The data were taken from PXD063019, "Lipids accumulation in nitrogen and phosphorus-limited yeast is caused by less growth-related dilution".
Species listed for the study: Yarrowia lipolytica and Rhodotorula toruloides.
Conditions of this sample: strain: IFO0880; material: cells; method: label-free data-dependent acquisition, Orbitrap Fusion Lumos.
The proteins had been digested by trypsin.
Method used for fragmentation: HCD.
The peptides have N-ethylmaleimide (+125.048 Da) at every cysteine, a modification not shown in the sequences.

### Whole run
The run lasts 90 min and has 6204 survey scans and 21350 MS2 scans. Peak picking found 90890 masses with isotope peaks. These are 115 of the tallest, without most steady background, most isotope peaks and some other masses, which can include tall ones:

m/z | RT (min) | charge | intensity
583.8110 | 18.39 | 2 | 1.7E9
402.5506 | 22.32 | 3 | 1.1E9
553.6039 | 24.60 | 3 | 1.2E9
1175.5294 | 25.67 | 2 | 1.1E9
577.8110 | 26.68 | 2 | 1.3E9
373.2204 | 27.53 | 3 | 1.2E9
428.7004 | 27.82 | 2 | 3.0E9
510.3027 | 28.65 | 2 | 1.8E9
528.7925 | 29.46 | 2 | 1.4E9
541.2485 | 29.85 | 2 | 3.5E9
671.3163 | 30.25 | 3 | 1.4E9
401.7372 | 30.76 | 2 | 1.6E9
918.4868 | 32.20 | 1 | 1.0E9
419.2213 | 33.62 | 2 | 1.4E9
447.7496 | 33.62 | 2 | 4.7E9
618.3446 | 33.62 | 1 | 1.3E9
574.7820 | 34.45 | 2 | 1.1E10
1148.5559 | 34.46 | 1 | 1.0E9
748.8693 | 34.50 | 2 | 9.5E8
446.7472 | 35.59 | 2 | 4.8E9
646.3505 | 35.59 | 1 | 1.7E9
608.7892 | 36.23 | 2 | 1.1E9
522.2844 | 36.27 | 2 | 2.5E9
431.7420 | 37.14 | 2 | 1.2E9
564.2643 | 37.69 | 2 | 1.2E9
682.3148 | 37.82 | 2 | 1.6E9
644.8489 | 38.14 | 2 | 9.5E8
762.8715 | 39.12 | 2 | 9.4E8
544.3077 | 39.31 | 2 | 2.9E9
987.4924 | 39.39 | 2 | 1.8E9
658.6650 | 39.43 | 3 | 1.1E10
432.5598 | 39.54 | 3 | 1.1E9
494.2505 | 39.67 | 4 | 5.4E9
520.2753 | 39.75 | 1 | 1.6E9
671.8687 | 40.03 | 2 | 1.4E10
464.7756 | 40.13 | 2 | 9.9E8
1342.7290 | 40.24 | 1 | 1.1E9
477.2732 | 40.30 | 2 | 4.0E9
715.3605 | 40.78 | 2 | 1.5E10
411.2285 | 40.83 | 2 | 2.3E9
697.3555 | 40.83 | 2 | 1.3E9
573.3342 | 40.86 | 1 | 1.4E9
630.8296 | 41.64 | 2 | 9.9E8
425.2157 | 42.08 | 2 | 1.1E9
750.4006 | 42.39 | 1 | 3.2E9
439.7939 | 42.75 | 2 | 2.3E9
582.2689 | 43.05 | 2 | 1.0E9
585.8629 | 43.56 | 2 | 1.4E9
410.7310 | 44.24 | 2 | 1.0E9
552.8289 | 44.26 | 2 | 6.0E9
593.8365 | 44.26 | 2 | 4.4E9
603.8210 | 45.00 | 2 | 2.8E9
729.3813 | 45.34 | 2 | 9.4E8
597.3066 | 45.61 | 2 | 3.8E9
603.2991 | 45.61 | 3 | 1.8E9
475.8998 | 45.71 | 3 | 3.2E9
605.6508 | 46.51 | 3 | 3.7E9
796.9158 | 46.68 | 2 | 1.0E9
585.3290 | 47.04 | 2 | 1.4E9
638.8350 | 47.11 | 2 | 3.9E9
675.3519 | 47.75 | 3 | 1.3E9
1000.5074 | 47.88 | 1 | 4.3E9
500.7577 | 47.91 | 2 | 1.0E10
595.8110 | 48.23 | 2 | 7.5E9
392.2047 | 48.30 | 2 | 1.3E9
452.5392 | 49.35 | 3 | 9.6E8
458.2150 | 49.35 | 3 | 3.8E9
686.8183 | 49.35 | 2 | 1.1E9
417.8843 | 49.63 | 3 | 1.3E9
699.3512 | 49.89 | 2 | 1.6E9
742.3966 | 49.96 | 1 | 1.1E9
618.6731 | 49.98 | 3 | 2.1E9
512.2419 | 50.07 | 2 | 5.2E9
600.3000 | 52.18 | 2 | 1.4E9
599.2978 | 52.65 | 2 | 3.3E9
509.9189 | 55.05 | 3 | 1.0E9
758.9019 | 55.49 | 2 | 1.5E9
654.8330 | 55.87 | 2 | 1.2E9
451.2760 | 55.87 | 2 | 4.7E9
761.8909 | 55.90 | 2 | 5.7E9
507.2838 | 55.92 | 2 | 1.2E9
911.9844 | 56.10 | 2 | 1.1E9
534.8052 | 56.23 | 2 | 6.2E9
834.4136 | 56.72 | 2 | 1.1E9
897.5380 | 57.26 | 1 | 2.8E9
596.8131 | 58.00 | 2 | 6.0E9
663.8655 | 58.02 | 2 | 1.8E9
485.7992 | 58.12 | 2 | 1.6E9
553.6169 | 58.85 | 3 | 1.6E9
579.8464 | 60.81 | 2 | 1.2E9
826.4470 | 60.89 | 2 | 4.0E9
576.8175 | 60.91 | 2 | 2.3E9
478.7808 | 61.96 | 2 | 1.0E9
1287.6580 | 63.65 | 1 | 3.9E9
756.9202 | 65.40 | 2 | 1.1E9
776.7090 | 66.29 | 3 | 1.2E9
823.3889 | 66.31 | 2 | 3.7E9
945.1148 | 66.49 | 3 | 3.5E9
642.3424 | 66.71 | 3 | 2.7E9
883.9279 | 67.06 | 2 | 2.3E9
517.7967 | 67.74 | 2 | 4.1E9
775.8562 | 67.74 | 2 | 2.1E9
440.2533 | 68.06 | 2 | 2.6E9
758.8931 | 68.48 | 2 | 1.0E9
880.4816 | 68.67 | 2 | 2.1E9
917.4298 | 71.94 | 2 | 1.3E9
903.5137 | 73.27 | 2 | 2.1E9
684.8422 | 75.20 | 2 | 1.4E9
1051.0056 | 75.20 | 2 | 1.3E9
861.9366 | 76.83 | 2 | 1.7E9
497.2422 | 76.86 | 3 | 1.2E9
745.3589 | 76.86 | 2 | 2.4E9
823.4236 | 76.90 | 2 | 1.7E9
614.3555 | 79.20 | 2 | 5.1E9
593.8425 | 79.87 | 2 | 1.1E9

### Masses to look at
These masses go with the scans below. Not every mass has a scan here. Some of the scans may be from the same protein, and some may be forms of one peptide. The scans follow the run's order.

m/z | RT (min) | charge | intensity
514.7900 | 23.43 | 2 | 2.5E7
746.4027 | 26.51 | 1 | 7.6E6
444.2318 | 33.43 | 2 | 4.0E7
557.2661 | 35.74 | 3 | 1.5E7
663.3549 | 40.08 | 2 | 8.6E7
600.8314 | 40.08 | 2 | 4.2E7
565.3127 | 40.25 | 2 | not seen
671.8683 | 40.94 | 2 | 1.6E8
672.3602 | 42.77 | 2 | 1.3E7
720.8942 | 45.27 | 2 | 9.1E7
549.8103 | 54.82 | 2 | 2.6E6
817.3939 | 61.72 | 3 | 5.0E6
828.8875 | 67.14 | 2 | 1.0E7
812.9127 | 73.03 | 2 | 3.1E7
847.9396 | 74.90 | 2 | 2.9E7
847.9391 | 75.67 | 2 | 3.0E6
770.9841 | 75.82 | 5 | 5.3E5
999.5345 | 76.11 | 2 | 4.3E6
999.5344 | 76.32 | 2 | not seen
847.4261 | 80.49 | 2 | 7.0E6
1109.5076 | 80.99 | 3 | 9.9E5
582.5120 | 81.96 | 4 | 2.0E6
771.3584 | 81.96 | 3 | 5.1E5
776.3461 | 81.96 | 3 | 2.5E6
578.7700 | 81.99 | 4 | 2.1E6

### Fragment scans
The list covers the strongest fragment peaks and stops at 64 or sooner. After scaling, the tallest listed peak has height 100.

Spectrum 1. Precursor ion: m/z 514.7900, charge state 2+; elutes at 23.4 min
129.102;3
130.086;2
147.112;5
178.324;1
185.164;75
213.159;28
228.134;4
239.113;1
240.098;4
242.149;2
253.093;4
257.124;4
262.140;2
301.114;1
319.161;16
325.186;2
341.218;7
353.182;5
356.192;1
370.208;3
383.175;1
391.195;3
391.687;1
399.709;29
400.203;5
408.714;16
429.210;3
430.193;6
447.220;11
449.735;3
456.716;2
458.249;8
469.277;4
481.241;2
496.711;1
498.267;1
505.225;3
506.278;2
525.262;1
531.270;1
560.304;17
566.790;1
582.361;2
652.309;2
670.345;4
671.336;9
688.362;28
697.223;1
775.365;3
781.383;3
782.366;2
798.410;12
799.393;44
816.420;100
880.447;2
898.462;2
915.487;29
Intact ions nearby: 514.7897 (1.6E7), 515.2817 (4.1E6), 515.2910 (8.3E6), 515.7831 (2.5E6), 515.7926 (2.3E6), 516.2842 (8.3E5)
Sequence: IVQQLQGDK
Confidence: near certain, 99%
Next best: n/a
Source protein: RHTO0S06e10660g1_1 (RHTO0S_06e10660g, A0A061B585)
Matched peaks: y1-H2O (129.102), y1-NH3 (130.086), y1 (147.112), a2 (185.164), b2 (213.159), internal VQ (228.134), internal QL (242.149), internal QQ (257.124), y2 (262.140), internal QGD (301.114), y3 (319.161), b3 (341.218), internal VQQ (356.192), internal QQL (370.208), y7-H2O++ (399.709), y7-NH3++ (400.203), y7++ (408.714), y4-H2O (429.210), y4-NH3 (430.193), y4 (447.220), y8-NH3++ (449.735), y8++ (458.249), b4 (469.277), internal QQLQ (498.267), p-NH3++ (506.278), y5 (560.304), b5 (582.361), y6-NH3 (671.336), y6 (688.362), y7-H2O (798.410), y7-NH3 (799.393), y7 (816.420), y8-NH3 (898.462), y8 (915.487)

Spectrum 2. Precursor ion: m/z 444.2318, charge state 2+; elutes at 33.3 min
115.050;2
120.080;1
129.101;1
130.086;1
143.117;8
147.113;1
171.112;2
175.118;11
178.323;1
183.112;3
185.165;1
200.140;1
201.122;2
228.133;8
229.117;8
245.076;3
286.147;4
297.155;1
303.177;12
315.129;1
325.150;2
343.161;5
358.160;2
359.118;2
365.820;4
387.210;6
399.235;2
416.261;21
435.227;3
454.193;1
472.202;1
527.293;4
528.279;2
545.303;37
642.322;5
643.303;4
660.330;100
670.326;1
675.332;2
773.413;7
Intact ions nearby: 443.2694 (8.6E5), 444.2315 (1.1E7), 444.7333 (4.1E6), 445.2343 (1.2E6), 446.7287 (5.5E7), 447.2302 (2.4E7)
Sequence: GGLDELQR
Confidence: near certain, 99%
Next best: n/a
Source protein: chitinase (FGENESH: predicted gene_3.292, A0A0K3CBQ9)
Matched peaks: b2 (115.050), internal GL-CO (143.117), internal GL (171.112), y1 (175.118), a3 (200.140), internal LD-CO (201.122), b3 (228.133), internal LD (229.117), internal DE (245.076), y2-NH3 (286.147), y2 (303.177), b4-H2O (325.150), b4 (343.161), internal LDE (358.160), y6++ (387.210), y3-NH3 (399.235), y3 (416.261), p-H2O++ (435.227), b5-H2O (454.193), b5 (472.202), y4-H2O (527.293), y4-NH3 (528.279), y4 (545.303), y5-H2O (642.322), y5-NH3 (643.303), y5 (660.330), y6 (773.413)

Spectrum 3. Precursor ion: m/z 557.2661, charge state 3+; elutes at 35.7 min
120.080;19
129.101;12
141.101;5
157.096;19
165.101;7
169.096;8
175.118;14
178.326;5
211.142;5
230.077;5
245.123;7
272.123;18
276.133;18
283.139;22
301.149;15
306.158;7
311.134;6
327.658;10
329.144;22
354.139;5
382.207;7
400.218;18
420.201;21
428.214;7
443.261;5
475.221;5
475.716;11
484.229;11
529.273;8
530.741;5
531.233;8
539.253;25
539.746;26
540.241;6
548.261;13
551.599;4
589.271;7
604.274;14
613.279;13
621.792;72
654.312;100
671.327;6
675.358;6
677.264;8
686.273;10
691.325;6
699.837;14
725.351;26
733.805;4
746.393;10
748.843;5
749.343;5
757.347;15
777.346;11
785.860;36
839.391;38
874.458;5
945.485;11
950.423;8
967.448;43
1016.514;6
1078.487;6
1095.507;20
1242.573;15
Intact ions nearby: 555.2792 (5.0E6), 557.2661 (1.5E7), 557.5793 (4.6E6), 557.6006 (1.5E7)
Sequence: VGDGVFQQNAPHNMR
Confidence: near certain, 99%
Next best: n/a
Source protein: BY PROTMAP: gi|472585934|gb|EMS23476.1| CigA protein [Rhodosporidium toruloides NP11] gi|647395668|emb|CDR37273.1| RHTO0S02e12838g1_1 [Rhodosporidium toruloides] (FGENESH: predicted gene_5.133, A0A0K3CDQ0)
Matched peaks: imm. F (120.080), a2 (129.101), internal AP-CO (141.101), b2 (157.096), internal AP (169.096), y1 (175.118), internal GDG (230.077), b3 (272.123), internal FQ (276.133), internal NAP (283.139), a4 (301.149), y2 (306.158), b4-H2O (311.134), y5++ (327.658), b4 (329.144), a5 (400.218), y3 (420.201), b5 (428.214), y8-NH3++ (475.716), y8++ (484.229), y9-NH3++ (539.746), y9++ (548.261), y10-NH3++ (613.279), y10++ (621.792), y5 (654.312), y11++ (671.327), y12-NH3++ (691.325), y12++ (699.837), y6 (725.351), y13-NH3++ (748.843), y13-NH3++ isotope (749.343), y13++ (757.347), y14-NH3++ (777.346), y14++ (785.860), y7 (839.391), y8-NH3 (950.423), y8 (967.448), y9-NH3 (1078.487), y9 (1095.507), y10 (1242.573)

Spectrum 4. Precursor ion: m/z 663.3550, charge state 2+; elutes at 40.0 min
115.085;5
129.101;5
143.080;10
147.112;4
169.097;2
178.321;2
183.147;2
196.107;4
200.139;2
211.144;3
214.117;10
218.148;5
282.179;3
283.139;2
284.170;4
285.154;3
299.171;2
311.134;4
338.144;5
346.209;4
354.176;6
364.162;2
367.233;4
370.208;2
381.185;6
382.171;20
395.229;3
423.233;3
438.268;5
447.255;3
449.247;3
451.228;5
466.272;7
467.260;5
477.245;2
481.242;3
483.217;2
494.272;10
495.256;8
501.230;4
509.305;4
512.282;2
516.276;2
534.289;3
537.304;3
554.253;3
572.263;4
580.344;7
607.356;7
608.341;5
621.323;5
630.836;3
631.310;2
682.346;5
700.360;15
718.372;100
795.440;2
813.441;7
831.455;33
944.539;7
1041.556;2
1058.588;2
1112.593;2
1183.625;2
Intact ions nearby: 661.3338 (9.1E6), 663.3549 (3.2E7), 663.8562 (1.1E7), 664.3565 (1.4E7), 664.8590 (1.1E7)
Sequence: AAAAN(-17.03)IIPSSTGAAK
Confidence: likely, 75%
Next best: n/a
Source protein: Glyceraldehyde-3-phosphate dehydrogenase (FGENESH: predicted gene_13.158, A0A0K3CP51), if the peptide is right
Matched peaks: a2 (115.085), y1-H2O (129.101), b2 (143.080), y1 (147.112), internal IP-CO (183.147), b3-H2O (196.107), y2-H2O (200.139), internal IP (211.144), b3 (214.117), y2 (218.148), b4 (285.154), internal AAAN(-17.03) (311.134), y4 (346.209), a5 (354.176), b5-H2O (364.162), b5 (382.171), internal AN(-17.03)II (395.229), y5 (447.255), a6 (467.260), b6-H2O (477.245), b6 (495.256), internal PSSTGA (501.230), y11-H2O++ (512.282), y6-H2O (516.276), y6 (534.289), a7 (580.344), b7 (608.341), y7 (621.323), y8-H2O (700.360), y8 (718.372), y9-H2O (813.441), y9 (831.455), y10 (944.539), y11 (1041.556), y12 (1112.593), y13 (1183.625)

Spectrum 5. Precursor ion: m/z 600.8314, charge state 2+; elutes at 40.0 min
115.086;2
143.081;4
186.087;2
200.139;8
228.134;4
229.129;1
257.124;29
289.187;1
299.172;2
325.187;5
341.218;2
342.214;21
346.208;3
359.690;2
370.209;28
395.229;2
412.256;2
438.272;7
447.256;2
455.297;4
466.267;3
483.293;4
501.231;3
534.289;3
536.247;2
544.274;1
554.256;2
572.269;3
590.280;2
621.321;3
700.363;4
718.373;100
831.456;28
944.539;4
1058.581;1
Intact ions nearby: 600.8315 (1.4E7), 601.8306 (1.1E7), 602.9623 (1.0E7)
Sequence: AANIIPSSTGAAK
Confidence: near certain, 99%
Next best: n/a
Source protein: Glyceraldehyde-3-phosphate dehydrogenase (FGENESH: predicted gene_13.158, A0A0K3CP51)
Matched peaks: a2 (115.086), b2 (143.081), internal AN (186.087), y2-H2O (200.139), internal NI (228.134), a3 (229.129), b3 (257.124), y3 (289.187), internal ANI (299.172), internal NII (341.218), a4 (342.214), y4 (346.208), y8++ (359.690), b4 (370.209), internal ANII (412.256), internal NIIP (438.272), y5 (447.256), a5 (455.297), b5-NH3 (466.267), b5 (483.293), internal PSSTGA (501.231), y6 (534.289), y7 (621.321), y8-H2O (700.363), y8 (718.373), y9 (831.456), y10 (944.539), y11 (1058.581)

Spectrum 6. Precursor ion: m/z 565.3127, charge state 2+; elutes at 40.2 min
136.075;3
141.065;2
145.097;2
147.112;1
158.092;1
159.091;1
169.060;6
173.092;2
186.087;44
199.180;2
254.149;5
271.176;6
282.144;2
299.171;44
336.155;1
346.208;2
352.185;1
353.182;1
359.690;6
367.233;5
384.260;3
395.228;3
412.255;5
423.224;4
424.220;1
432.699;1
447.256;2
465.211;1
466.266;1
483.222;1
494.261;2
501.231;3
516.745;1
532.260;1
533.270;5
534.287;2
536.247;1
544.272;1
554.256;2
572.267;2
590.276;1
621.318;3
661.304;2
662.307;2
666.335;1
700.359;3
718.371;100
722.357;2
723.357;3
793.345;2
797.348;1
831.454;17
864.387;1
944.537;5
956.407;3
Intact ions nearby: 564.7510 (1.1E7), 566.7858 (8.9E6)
Against scan 5, the neutral mass is about 71.04 Da lighter. Shared peaks include that scan's y4, y5, y6, y7, y8, y8++, y9 and y10. Shifted by that mass: that scan's b3 to 186.087 (b2 here), b4 to 299.171 (b3 here), b5 to 412.255 (b4 here).
Sequence: ANIIPSSTGAAK
Confidence: near certain, 99%
Next best: n/a
Source protein: Glyceraldehyde-3-phosphate dehydrogenase (FGENESH: predicted gene_13.158, A0A0K3CP51)
Matched peaks: y1 (147.112), a2 (158.092), b2-NH3 (169.060), b2 (186.087), a3 (271.176), b3-NH3 (282.144), b3 (299.171), y4 (346.208), y8++ (359.690), a4 (384.260), b4-NH3 (395.228), b4 (412.255), y5 (447.256), internal PSSTGA (501.231), y6 (534.287), y7 (621.318), y8-H2O (700.359), y8 (718.371), y9 (831.454), y10 (944.537)

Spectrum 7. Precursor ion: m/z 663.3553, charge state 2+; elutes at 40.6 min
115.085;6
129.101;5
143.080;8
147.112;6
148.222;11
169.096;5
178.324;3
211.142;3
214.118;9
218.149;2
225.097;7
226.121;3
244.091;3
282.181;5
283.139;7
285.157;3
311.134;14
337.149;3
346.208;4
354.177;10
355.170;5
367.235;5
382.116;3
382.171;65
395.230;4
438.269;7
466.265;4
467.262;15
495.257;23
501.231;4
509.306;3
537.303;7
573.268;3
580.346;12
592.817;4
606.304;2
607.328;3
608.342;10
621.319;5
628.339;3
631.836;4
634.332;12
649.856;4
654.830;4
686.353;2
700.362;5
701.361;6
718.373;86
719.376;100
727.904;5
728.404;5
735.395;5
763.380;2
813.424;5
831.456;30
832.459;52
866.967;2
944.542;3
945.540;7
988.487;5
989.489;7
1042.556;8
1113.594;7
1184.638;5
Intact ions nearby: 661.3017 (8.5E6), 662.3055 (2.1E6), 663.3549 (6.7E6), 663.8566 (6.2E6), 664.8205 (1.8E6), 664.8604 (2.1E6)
Against scan 5, this peptide measures about 125.05 Da heavier. The two peak together, so the shorter may have broken off the longer in the ion source. Shared peaks include scan 5's b2, y4, y7, y8, y9 and y10. Shifted by that mass: that scan's b3 to 382.171 (b5 here), b4 to 495.257 (b6 here), b5 to 608.342 (b7 here).
Sequence: AAAAN(-17.03)IIPSSTGAAK
Confidence: very likely, 90%
Next best: n/a
Source protein: Glyceraldehyde-3-phosphate dehydrogenase (FGENESH: predicted gene_13.158, A0A0K3CP51)
Matched peaks: a2 (115.085), y1-H2O (129.101), b2 (143.080), y1 (147.112), b3 (214.118), y2 (218.149), b4 (285.157), internal AAAN(-17.03) (311.134), y4 (346.208), a5 (354.177), b5 (382.171), internal AN(-17.03)II (395.230), a6 (467.262), b6 (495.257), internal PSSTGA (501.231), a7 (580.346), b7 (608.342), y7 (621.319), y8-H2O (700.362), y8 (718.373), y9 (831.456), y10 (944.542)

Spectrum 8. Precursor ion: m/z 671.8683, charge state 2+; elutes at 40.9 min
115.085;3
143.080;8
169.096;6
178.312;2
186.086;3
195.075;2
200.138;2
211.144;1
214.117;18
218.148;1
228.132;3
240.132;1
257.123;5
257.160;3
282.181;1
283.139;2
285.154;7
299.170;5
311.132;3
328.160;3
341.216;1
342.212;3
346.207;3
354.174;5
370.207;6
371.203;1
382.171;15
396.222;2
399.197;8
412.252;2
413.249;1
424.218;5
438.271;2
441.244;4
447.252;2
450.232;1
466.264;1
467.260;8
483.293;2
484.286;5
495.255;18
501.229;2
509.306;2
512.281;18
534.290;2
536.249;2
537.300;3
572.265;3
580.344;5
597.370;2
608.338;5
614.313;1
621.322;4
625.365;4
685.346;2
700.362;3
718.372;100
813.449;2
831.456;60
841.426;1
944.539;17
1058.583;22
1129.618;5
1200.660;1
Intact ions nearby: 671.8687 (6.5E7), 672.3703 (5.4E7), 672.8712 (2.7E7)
Relative to scan 7, this peptide measures about 17.03 Da heavier. Shared peaks include scan 7's b3, b4, y2, y4, y7, y8, y9 and y10. Shifted by that mass: that scan's b5 to 399.197, b6 to 512.281, b7 to 625.365.
Sequence: AAAANIIPSSTGAAK
Confidence: near certain, 99%
Next best: n/a
Source protein: Glyceraldehyde-3-phosphate dehydrogenase (FGENESH: predicted gene_13.158, A0A0K3CP51)
Matched peaks: a2 (115.085), b2 (143.080), internal AN (186.086), y2-H2O (200.138), internal IP (211.144), b3 (214.117), y2 (218.148), internal NI (228.132), internal AAN (257.123), a4 (257.160), b4 (285.154), internal ANI (299.170), internal AAAN (328.160), internal NII (341.216), y4 (346.207), internal AANI (370.207), a5 (371.203), b5-NH3 (382.171), b5 (399.197), internal ANII (412.252), internal NIIP (438.271), y5 (447.252), a6 (484.286), b6-NH3 (495.255), internal PSSTGA (501.229), b6 (512.281), y6 (534.290), a7 (597.370), b7-NH3 (608.338), y7 (621.322), b7 (625.365), y8-H2O (700.362), y8 (718.372), y9-H2O (813.449), y9 (831.456), y10 (944.539), y11 (1058.583), y12 (1129.618), y13 (1200.660)

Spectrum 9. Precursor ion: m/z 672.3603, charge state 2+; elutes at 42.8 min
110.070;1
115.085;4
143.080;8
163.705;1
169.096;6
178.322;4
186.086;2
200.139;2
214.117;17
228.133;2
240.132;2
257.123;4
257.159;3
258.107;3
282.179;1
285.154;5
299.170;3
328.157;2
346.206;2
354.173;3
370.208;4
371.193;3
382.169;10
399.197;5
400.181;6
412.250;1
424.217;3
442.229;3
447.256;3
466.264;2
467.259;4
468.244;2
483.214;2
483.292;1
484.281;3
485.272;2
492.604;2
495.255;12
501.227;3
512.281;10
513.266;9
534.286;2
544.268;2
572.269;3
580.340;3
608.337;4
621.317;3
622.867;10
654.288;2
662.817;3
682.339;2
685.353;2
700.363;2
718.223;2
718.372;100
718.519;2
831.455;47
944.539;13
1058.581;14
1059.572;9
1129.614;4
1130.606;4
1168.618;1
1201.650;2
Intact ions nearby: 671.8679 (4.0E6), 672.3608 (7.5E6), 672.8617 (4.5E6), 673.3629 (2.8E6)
Compared with scan 8, the neutral mass is about 0.98 Da heavier. Recurring here: scan 8's b4, y4, y5, y6, y7, y8, y9 and y10. Moved by the same mass: scan 8's b5 to 400.181, b6 to 513.266, y11 to 1059.572, y12 to 1130.606, y13 to 1201.650.
Sequence: AAAAN(+0.98)IIPSSTGAAK
Confidence: near certain, 99%
Next best: n/a
Source protein: Glyceraldehyde-3-phosphate dehydrogenase (FGENESH: predicted gene_13.158, A0A0K3CP51)
Matched peaks: a2 (115.085), b2 (143.080), y2-H2O (200.139), b3 (214.117), a4 (257.159), internal AAN(+0.98) (258.107), b4 (285.154), y4 (346.206), internal AAN(+0.98)I (371.193), b5-H2O (382.169), b5 (400.181), y5 (447.256), a6 (485.272), b6-H2O (495.255), internal PSSTGA (501.227), b6 (513.266), y6 (534.286), b7-H2O (608.337), y7 (621.317), y8-H2O (700.363), y8 (718.372), y9 (831.455), y10 (944.539), y11 (1059.572), y12 (1130.606), y13 (1201.650)

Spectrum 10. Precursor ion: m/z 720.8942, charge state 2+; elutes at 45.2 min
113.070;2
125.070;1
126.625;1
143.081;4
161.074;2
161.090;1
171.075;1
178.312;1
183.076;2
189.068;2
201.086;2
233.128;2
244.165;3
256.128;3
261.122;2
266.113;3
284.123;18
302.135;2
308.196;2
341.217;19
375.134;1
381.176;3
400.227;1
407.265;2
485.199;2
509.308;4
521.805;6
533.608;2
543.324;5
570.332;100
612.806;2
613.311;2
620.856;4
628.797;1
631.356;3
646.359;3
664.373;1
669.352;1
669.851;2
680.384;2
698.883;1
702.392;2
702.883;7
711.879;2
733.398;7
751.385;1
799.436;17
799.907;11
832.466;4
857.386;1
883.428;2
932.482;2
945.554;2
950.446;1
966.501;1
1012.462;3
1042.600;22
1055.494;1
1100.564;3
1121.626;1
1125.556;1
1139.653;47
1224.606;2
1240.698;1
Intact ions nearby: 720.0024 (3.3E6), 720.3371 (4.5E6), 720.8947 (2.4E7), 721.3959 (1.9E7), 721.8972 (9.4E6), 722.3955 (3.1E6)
Sequence: (+42.01)-ASTPPLVSHPAPPK
Confidence: near certain, 99%
Next best: n/a
Source protein: RHTO0S13e03862g1_1 (RHTO0S_13e03862g, A0A061BGC0)
Matched peaks: b2-H2O (183.076), b2 (201.086), y2 (244.165), b3-H2O (284.123), b3 (302.135), internal PPL (308.196), y3 (341.217), b4-H2O (381.176), internal PPLV (407.265), y5 (509.308), y10++ (521.805), y11++ (570.332), y12++ (620.856), internal PPLVSH (631.356), y6 (646.359), y13++ (664.373), y7 (733.398), y8 (832.466), b9 (932.482), y9 (945.554), y10 (1042.600), b11 (1100.564), y11 (1139.653), y12 (1240.698)

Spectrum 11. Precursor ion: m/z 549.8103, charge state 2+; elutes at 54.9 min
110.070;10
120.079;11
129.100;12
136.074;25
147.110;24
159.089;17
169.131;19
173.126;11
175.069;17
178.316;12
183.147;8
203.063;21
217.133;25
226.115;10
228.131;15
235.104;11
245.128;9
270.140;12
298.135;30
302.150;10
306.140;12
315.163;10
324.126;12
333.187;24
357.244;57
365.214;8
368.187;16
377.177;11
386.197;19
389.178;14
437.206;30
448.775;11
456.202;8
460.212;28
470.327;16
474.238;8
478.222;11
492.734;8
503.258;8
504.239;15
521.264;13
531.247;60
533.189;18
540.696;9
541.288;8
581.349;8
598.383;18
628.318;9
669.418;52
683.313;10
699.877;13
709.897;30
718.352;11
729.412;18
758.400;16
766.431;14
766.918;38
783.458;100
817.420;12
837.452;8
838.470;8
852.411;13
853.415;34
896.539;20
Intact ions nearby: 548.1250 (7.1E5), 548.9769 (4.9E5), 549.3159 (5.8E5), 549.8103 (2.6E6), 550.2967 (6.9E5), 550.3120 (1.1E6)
Sequence: DSLNAQLPLK
Confidence: near certain, 99%
Next best: n/a
Source protein: RHTO0S06e10660g1_1 (RHTO0S_06e10660g, A0A061B585)
Matched peaks: y1-H2O (129.100), y1 (147.110), a2 (175.069), b2 (203.063), b3-H2O (298.135), internal SLN (315.163), y3 (357.244), internal SLNA (386.197), y8++ (448.775), y4 (470.327), p-NH3++ (541.288), y5 (598.383), y6 (669.418), y7-NH3 (766.431), y7 (783.458), y8 (896.539)

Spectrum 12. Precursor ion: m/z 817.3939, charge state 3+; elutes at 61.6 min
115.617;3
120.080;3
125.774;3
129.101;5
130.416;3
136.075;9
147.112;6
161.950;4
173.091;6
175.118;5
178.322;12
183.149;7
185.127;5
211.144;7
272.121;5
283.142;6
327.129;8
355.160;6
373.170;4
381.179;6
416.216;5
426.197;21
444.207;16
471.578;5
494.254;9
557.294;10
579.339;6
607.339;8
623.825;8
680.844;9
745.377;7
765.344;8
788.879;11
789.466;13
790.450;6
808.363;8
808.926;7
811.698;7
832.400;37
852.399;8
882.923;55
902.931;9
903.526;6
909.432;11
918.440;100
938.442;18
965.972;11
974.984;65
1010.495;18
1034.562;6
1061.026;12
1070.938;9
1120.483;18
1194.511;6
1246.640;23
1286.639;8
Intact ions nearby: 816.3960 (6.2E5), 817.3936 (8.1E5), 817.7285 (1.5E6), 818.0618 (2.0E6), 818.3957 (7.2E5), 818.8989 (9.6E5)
Sequence: unknown

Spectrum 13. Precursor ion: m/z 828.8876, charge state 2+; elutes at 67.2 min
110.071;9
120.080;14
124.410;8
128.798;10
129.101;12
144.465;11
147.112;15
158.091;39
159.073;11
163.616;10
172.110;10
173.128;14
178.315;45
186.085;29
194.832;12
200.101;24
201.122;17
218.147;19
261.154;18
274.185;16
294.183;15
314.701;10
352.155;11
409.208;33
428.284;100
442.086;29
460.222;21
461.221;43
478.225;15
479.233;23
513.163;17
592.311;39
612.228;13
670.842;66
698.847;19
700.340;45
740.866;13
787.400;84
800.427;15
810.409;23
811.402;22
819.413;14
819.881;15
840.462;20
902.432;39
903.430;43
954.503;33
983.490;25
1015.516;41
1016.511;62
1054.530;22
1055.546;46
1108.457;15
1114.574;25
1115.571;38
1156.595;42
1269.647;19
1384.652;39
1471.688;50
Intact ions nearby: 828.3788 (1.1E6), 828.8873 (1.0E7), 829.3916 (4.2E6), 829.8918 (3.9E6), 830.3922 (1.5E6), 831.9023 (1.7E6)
Sequence: NASCTTNCLAPLAK
Confidence: near certain, 99%
Next best: n/a
Source protein: Glyceraldehyde-3-phosphate dehydrogenase (FGENESH: predicted gene_13.158, A0A0K3CP51)
Matched peaks: y1-H2O (129.101), y1 (147.112), a2 (158.091), b2 (186.085), y2-NH3 (201.122), y2 (218.147), y4 (428.284), p-H2O++ (819.881), y7 (840.462), y8 (954.503), y9 (1055.546), y10 (1156.595), y11 (1384.652), y12 (1471.688)

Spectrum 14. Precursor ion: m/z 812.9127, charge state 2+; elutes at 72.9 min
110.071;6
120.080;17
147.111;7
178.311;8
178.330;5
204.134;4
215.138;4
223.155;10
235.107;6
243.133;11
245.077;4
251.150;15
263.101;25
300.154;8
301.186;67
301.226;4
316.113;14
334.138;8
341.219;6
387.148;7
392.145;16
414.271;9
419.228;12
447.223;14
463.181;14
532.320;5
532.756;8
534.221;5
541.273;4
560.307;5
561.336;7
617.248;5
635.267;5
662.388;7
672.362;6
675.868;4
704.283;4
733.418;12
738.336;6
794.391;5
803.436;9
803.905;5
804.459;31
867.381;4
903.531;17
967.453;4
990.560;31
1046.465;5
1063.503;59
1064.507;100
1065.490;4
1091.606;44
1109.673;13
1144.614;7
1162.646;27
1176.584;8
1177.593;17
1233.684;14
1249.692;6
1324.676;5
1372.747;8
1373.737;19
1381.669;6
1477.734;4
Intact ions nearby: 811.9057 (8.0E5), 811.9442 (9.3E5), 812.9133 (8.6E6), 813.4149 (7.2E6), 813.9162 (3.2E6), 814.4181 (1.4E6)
Sequence: FDEAATSVAATFLPGK
Confidence: near certain, 99%
Next best: n/a
Source protein: Elongator complex protein 2 (FGENESH: predicted gene_6.387, A0A0K3CCY1)
Matched peaks: imm. F (120.080), y1 (147.111), y2 (204.134), a2 (235.107), internal DE (245.077), b2 (263.101), y3 (301.186), internal DEA (316.113), internal DEAA (387.148), b3 (392.145), y4 (414.271), b4 (463.181), b5 (534.221), y5 (561.336), b6-H2O (617.248), b6 (635.267), y6 (662.388), b7-H2O (704.283), y7 (733.418), p-H2O++ (803.905), y8 (804.459), y9 (903.531), y10 (990.560), b11-H2O (1046.465), y11 (1091.606), y12 (1162.646), y13 (1233.684), y15 (1477.734)

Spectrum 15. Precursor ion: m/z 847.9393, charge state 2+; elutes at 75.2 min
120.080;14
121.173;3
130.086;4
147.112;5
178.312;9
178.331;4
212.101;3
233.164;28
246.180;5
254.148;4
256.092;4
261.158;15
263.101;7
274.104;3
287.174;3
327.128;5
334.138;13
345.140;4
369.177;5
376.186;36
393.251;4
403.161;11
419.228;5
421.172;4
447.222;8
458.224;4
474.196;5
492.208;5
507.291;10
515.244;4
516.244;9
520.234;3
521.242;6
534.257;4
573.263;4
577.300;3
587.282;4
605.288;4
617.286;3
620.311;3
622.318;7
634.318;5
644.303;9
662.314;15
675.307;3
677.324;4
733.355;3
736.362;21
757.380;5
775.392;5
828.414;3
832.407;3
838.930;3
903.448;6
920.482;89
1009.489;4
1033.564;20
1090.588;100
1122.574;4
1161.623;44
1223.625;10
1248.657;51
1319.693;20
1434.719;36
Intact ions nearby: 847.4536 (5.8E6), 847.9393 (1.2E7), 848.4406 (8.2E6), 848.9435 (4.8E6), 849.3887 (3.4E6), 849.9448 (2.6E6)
Sequence: IFDASAGIALNDNFVK
Confidence: near certain, 99%
Next best: n/a
Source protein: Glyceraldehyde-3-phosphate dehydrogenase (FGENESH: predicted gene_13.158, A0A0K3CP51)
Matched peaks: imm. F (120.080), y1-NH3 (130.086), y1 (147.112), a2 (233.164), y2 (246.180), internal DAS-H2O (256.092), b2 (261.158), internal FD (263.101), internal DAS (274.104), internal FDA (334.138), internal DASA (345.140), b3 (376.186), y3 (393.251), a4 (419.228), internal FDAS (421.172), b4 (447.222), y4 (507.291), b5-H2O (516.244), b5 (534.257), a6 (577.300), b6-H2O (587.282), b6 (605.288), y5 (622.318), a7 (634.318), b7-H2O (644.303), b7 (662.314), y6 (736.362), b8-H2O (757.380), b8 (775.392), p-H2O++ (838.930), y8-NH3 (903.448), y8 (920.482), y9 (1033.564), y10 (1090.588), y11 (1161.623), y12 (1248.657), y13 (1319.693), y14 (1434.719)

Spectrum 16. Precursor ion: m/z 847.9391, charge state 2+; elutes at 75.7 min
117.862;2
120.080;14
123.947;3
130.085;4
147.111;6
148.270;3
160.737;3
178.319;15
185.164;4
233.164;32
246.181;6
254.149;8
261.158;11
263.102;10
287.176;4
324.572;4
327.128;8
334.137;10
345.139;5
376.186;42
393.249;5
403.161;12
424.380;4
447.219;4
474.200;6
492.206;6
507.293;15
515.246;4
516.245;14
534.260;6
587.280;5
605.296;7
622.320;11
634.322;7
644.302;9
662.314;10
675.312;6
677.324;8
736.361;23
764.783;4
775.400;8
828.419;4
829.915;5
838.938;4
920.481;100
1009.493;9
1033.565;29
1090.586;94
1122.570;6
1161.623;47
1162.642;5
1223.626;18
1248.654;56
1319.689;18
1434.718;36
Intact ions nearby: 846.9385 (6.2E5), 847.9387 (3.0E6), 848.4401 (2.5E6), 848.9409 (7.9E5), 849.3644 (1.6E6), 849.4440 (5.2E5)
Same precursor as scan 15 and at about the same time. The peaks in common include scan 15's y6, y8, y9, y10, y11, y12, y13 and y14.
Sequence: IFDASAGIALNDNFVK
Confidence: near certain, 99%
Next best: n/a
Source protein: Glyceraldehyde-3-phosphate dehydrogenase (FGENESH: predicted gene_13.158, A0A0K3CP51)
Matched peaks: imm. F (120.080), y1-NH3 (130.085), y1 (147.111), a2 (233.164), y2 (246.181), b2 (261.158), internal FD (263.102), internal FDA (334.137), internal DASA (345.139), b3 (376.186), y3 (393.249), b4 (447.219), y4 (507.293), b5-H2O (516.245), b5 (534.260), b6-H2O (587.280), b6 (605.296), y5 (622.320), a7 (634.322), b7-H2O (644.302), b7 (662.314), y6 (736.361), b8 (775.400), b9-H2O (828.419), p-H2O++ (838.938), y8 (920.481), y9 (1033.565), y10 (1090.586), y11 (1161.623), y12 (1248.654), y13 (1319.689), y14 (1434.718)

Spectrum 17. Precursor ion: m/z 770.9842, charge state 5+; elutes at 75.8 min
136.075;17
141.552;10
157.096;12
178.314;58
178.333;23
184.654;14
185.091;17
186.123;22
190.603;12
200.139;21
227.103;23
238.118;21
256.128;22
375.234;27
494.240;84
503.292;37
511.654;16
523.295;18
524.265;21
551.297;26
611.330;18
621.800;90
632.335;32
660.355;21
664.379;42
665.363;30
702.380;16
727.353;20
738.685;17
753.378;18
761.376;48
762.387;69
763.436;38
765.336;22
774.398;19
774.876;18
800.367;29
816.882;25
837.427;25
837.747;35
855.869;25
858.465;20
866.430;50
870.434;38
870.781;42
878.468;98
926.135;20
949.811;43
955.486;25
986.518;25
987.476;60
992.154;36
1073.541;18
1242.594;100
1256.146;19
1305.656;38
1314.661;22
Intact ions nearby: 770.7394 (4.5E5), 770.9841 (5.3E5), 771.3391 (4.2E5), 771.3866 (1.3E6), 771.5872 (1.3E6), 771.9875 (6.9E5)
Sequence: NVSHLLVDPSCSGSGIPSRLDHLVPSAPEEEQLSR
Confidence: very likely, 90%
Next best: n/a
Source protein: RHTO0S20e01904g1_1 (RHTO0S_20e01904g, A0A061BHG4)
Matched peaks: internal PS-CO (157.096), internal PS (185.091), a2 (186.123), internal PE (227.103), internal PSA-H2O (238.118), internal PSA (256.128), y3 (375.234), y8++ (494.240), y4 (503.292), a5 (523.295), b5 (551.297), y11++ (621.800), y5 (632.335), b6 (664.379), y6 (761.376), b7 (763.436), b23+++ (837.427), b24+++ (870.434), b8 (878.468), b27+++ (955.486), y8 (987.476), y11 (1242.594)

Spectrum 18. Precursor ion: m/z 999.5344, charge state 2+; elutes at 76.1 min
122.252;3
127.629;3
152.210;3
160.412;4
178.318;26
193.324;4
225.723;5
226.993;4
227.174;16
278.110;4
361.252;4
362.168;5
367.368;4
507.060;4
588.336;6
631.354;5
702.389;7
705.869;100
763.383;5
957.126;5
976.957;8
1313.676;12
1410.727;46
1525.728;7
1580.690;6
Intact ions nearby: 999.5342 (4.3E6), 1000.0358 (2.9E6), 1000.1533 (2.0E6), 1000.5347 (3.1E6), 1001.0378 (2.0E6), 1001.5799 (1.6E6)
Sequence: ILVFDPPETNAVASLQQR
Confidence: very likely, 90%
Next best: n/a
Source protein: P-loop containing nucleoside triphosphate hydrolase protein (FGENESH: predicted gene_2.371, A0A0K3CDV6)
Matched peaks: b2 (227.174), internal VFD (362.168), b5 (588.336), y5 (631.354), y6 (702.389), y13++ (705.869), y14++ (763.383), y12 (1313.676), y13 (1410.727)

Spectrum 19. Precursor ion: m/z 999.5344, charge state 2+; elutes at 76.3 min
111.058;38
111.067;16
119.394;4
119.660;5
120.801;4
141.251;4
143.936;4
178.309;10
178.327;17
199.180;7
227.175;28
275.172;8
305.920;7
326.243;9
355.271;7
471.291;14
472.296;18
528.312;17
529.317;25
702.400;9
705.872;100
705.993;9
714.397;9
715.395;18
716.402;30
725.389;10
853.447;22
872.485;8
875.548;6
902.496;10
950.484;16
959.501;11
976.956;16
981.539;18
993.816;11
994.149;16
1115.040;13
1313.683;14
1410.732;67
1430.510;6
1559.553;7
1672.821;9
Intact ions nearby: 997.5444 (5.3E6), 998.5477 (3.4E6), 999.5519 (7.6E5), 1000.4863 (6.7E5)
Same precursor as scan 18 and at about the same time. The peaks in common include that scan's b2, y12, y13 and y13++.
Sequence: ILVFDPPETNAVASLQQR
Confidence: very likely, 90%
Next best: n/a
Source protein: P-loop containing nucleoside triphosphate hydrolase protein (FGENESH: predicted gene_2.371, A0A0K3CDV6)
Matched peaks: a2 (199.180), b2 (227.175), b3 (326.243), y13++ (705.872), y8 (872.485), y12 (1313.683), y13 (1410.732), y15 (1672.821)

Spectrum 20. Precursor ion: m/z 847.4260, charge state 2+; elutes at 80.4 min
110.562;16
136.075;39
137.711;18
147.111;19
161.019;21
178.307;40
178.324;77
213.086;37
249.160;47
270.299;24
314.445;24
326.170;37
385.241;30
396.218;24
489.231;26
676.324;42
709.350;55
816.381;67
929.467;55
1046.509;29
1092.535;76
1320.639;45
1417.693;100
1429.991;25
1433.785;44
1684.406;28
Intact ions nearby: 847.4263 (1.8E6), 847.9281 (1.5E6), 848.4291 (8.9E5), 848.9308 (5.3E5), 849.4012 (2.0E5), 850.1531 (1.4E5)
Sequence: YIPDIYIYTDVYR
Confidence: near certain, 98%
Next best: n/a
Source protein: Uncharacterized protein (FGENESH: predicted gene_4.163, A0A0K3CH61)
Matched peaks: imm. Y (136.075), internal PD (213.086), a2 (249.160), internal IPD (326.170), b4 (489.231), y11++ (709.350), y6 (816.381), y7 (929.467), y8 (1092.535), y10 (1320.639), y11 (1417.693)

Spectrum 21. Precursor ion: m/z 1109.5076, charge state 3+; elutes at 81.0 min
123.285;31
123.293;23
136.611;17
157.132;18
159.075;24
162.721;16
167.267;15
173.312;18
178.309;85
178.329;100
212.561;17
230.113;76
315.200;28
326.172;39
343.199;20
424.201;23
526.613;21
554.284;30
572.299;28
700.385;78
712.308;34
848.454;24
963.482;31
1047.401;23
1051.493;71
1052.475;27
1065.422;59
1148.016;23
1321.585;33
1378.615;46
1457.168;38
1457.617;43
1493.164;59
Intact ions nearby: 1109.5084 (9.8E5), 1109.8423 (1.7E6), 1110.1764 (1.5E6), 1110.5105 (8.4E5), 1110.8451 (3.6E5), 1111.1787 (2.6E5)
Sequence: SAAIASALEDANSMQTDVESGVQPLEACHEK
Confidence: very likely, 90%
Next best: n/a
Source protein: RHTO0S06e10660g1_1 (RHTO0S_06e10660g, A0A061B585)
Matched peaks: b2 (159.075), b3 (230.113), b4 (343.199), b7-H2O (554.284), b7 (572.299), y5 (712.308), y8 (1051.493), y23++ (1321.585), y26++ (1457.168)

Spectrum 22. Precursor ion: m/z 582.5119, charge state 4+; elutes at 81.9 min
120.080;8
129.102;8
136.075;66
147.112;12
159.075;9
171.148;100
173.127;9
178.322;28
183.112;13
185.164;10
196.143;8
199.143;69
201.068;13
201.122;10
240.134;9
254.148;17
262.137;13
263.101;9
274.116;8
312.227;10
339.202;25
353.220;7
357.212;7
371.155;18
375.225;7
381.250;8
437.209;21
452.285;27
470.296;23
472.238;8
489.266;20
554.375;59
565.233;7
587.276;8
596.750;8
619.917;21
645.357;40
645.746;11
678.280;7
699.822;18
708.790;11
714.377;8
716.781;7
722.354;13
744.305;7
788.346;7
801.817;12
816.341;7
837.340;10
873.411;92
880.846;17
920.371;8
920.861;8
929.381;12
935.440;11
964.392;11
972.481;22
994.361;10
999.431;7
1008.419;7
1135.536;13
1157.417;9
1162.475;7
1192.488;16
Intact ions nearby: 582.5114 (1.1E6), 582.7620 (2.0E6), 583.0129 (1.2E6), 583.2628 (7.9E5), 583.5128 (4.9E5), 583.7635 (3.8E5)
Sequence: VVISAPSADAPMYVCGVNLDK + an iron(III) ion in place of three protons (+52.911 Da) (site open)
Confidence: very likely, 90%
Next best: n/a
Source protein: Glyceraldehyde-3-phosphate dehydrogenase (FGENESH: predicted gene_13.158, A0A0K3CP51)
Matched peaks: y1-H2O (129.102), imm. Y (136.075), y1 (147.112), internal SA (159.075), a2 (171.148), internal IS-CO (173.127), internal IS-H2O (183.112), b2 (199.143), internal IS (201.122), y2 (262.137), b3 (312.227), y3-H2O (357.212), y3 (375.225), b4-H2O (381.250), y7++ (437.209), b5-H2O (452.285), b5 (470.296), y4-NH3 (472.238), y4 (489.266), y6 (645.357), y13++ (801.817), y14++ (837.340), y7 (873.411), y15++ (880.846), y16-H2O++ (920.371), y16-NH3++ (920.861), y16++ (929.381), b10 (964.392), y8 (972.481), y18++ (1008.419), y9 (1135.536), b12 (1192.488)

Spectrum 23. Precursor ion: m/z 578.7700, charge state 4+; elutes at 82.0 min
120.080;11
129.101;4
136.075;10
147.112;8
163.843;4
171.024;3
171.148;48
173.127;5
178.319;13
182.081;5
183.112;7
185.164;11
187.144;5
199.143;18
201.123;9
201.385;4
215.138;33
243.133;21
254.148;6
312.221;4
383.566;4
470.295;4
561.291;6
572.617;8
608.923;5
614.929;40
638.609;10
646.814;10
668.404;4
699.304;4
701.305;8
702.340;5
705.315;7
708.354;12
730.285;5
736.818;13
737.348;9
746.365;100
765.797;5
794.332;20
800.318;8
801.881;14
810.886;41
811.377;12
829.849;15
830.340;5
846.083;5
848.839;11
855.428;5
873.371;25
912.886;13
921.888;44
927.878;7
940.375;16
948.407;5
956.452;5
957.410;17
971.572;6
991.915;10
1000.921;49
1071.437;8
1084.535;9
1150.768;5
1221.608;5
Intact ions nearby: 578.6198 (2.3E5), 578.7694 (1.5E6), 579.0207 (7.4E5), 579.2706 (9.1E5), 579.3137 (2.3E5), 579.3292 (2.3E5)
Compared with scan 22, this peptide measures about 14.97 Da lighter. Recurring here: that scan's b2, b5 and y1. Moved by the same mass, divided by the ion's charge: scan 22's y13++ to 794.332, y14++ to 829.849, y15++ to 873.371, y16++ to 921.888, y18++ to 1000.921.
Sequence: VVISAPSADAPMYVCGVNLDK, carrying a calcium ion in place of two protons (+37.947 Da) at an undetermined site
Confidence: very likely, 90%
Next best: n/a
Source protein: Glyceraldehyde-3-phosphate dehydrogenase (FGENESH: predicted gene_13.158, A0A0K3CP51)
Matched peaks: y1-H2O (129.101), imm. Y (136.075), y1 (147.112), a2 (171.148), b2 (199.143), b5 (470.295), y11++ (701.305), y12++ (736.818), y13++ (794.332), y14++ (829.849), y15++ (873.371), y16-H2O++ (912.886), y16++ (921.888), y17-H2O++ (948.407), y17++ (957.410), y18-H2O++ (991.915), y18++ (1000.921)

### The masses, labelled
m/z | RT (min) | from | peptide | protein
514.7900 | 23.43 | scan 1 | IVQQLQGDK | RHTO0S06e10660g1_1 (A0A061B585)
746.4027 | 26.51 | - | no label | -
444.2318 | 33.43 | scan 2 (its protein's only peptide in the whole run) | GGLDELQR | chitinase (A0A0K3CBQ9) (rests on one peptide)
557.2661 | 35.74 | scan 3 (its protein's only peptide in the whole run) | VGDGVFQQNAPHNMR | BY PROTMAP: gi|472585934|gb|EMS23476.1| CigA protein [Rhodosporidium toruloides NP11] gi|647395668|emb|CDR37273.1| RHTO0S02e12838g1_1 [Rhodosporidium toruloides] (A0A0K3CDQ0) (rests on one peptide)
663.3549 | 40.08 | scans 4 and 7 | AAAAN(-17.03)IIPSSTGAAK | Glyceraldehyde-3-phosphate dehydrogenase (A0A0K3CP51)
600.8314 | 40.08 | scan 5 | AANIIPSSTGAAK | Glyceraldehyde-3-phosphate dehydrogenase (A0A0K3CP51)
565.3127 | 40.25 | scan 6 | ANIIPSSTGAAK | Glyceraldehyde-3-phosphate dehydrogenase (A0A0K3CP51)
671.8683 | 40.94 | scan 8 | AAAANIIPSSTGAAK | Glyceraldehyde-3-phosphate dehydrogenase (A0A0K3CP51)
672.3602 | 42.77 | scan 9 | AAAAN(+0.98)IIPSSTGAAK | Glyceraldehyde-3-phosphate dehydrogenase (A0A0K3CP51)
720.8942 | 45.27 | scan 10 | (+42.01)-ASTPPLVSHPAPPK | RHTO0S13e03862g1_1 (A0A061BGC0)
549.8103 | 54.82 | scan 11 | DSLNAQLPLK | RHTO0S06e10660g1_1 (A0A061B585)
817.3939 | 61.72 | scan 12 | no label | -
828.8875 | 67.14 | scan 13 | NASCTTNCLAPLAK | Glyceraldehyde-3-phosphate dehydrogenase (A0A0K3CP51)
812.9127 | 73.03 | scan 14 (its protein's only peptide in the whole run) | FDEAATSVAATFLPGK | Elongator complex protein 2 (A0A0K3CCY1) (rests on one peptide)
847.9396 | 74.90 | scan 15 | IFDASAGIALNDNFVK | Glyceraldehyde-3-phosphate dehydrogenase (A0A0K3CP51)
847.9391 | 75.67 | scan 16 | IFDASAGIALNDNFVK | Glyceraldehyde-3-phosphate dehydrogenase (A0A0K3CP51)
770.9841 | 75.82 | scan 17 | NVSHLLVDPSCSGSGIPSRLDHLVPSAPEEEQLSR | RHTO0S20e01904g1_1 (A0A061BHG4)
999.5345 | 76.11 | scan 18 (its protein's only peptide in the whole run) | ILVFDPPETNAVASLQQR | P-loop containing nucleoside triphosphate hydrolase protein (A0A0K3CDV6) (rests on one peptide)
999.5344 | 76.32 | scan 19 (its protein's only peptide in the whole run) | ILVFDPPETNAVASLQQR | P-loop containing nucleoside triphosphate hydrolase protein (A0A0K3CDV6) (rests on one peptide)
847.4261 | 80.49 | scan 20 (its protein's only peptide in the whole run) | YIPDIYIYTDVYR | Uncharacterized protein (A0A0K3CH61) (rests on one peptide)
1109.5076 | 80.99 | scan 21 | SAAIASALEDANSMQTDVESGVQPLEACHEK | RHTO0S06e10660g1_1 (A0A061B585)
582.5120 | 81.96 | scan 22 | VVISAPSADAPMYVCGVNLDK with an iron(III) ion in place of three protons (+52.911 Da) (unlocalised) | Glyceraldehyde-3-phosphate dehydrogenase (A0A0K3CP51)
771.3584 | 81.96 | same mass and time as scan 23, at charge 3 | VVISAPSADAPMYVCGVNLDK and a calcium ion in place of two protons (+37.947 Da), position not fixed by the fragments | Glyceraldehyde-3-phosphate dehydrogenase (A0A0K3CP51)
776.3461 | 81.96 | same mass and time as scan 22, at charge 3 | VVISAPSADAPMYVCGVNLDK with an iron(III) ion in place of three protons (+52.911 Da) (unlocalised) | Glyceraldehyde-3-phosphate dehydrogenase (A0A0K3CP51)
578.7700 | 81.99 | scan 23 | VVISAPSADAPMYVCGVNLDK with a calcium ion in place of two protons (+37.947 Da) (unlocalised) | Glyceraldehyde-3-phosphate dehydrogenase (A0A0K3CP51)

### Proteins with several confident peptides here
- Scans 1, 11 and 21: 3 peptides of RHTO0S06e10660g1_1 (RHTO0S_06e10660g, A0A061B585). These scans cover residues 24-54, 181-190 and 218-226 of its 339 residues.
- Scans 5, 6, 7, 8, 9, 13, 15, 16, 22 and 23: 6 peptides of Glyceraldehyde-3-phosphate dehydrogenase (FGENESH: predicted gene_13.158, A0A0K3CP51). These scans cover residues 74-94, 104-117, 156-170 and 249-264 of its 296 residues. Scan 4 may belong here too.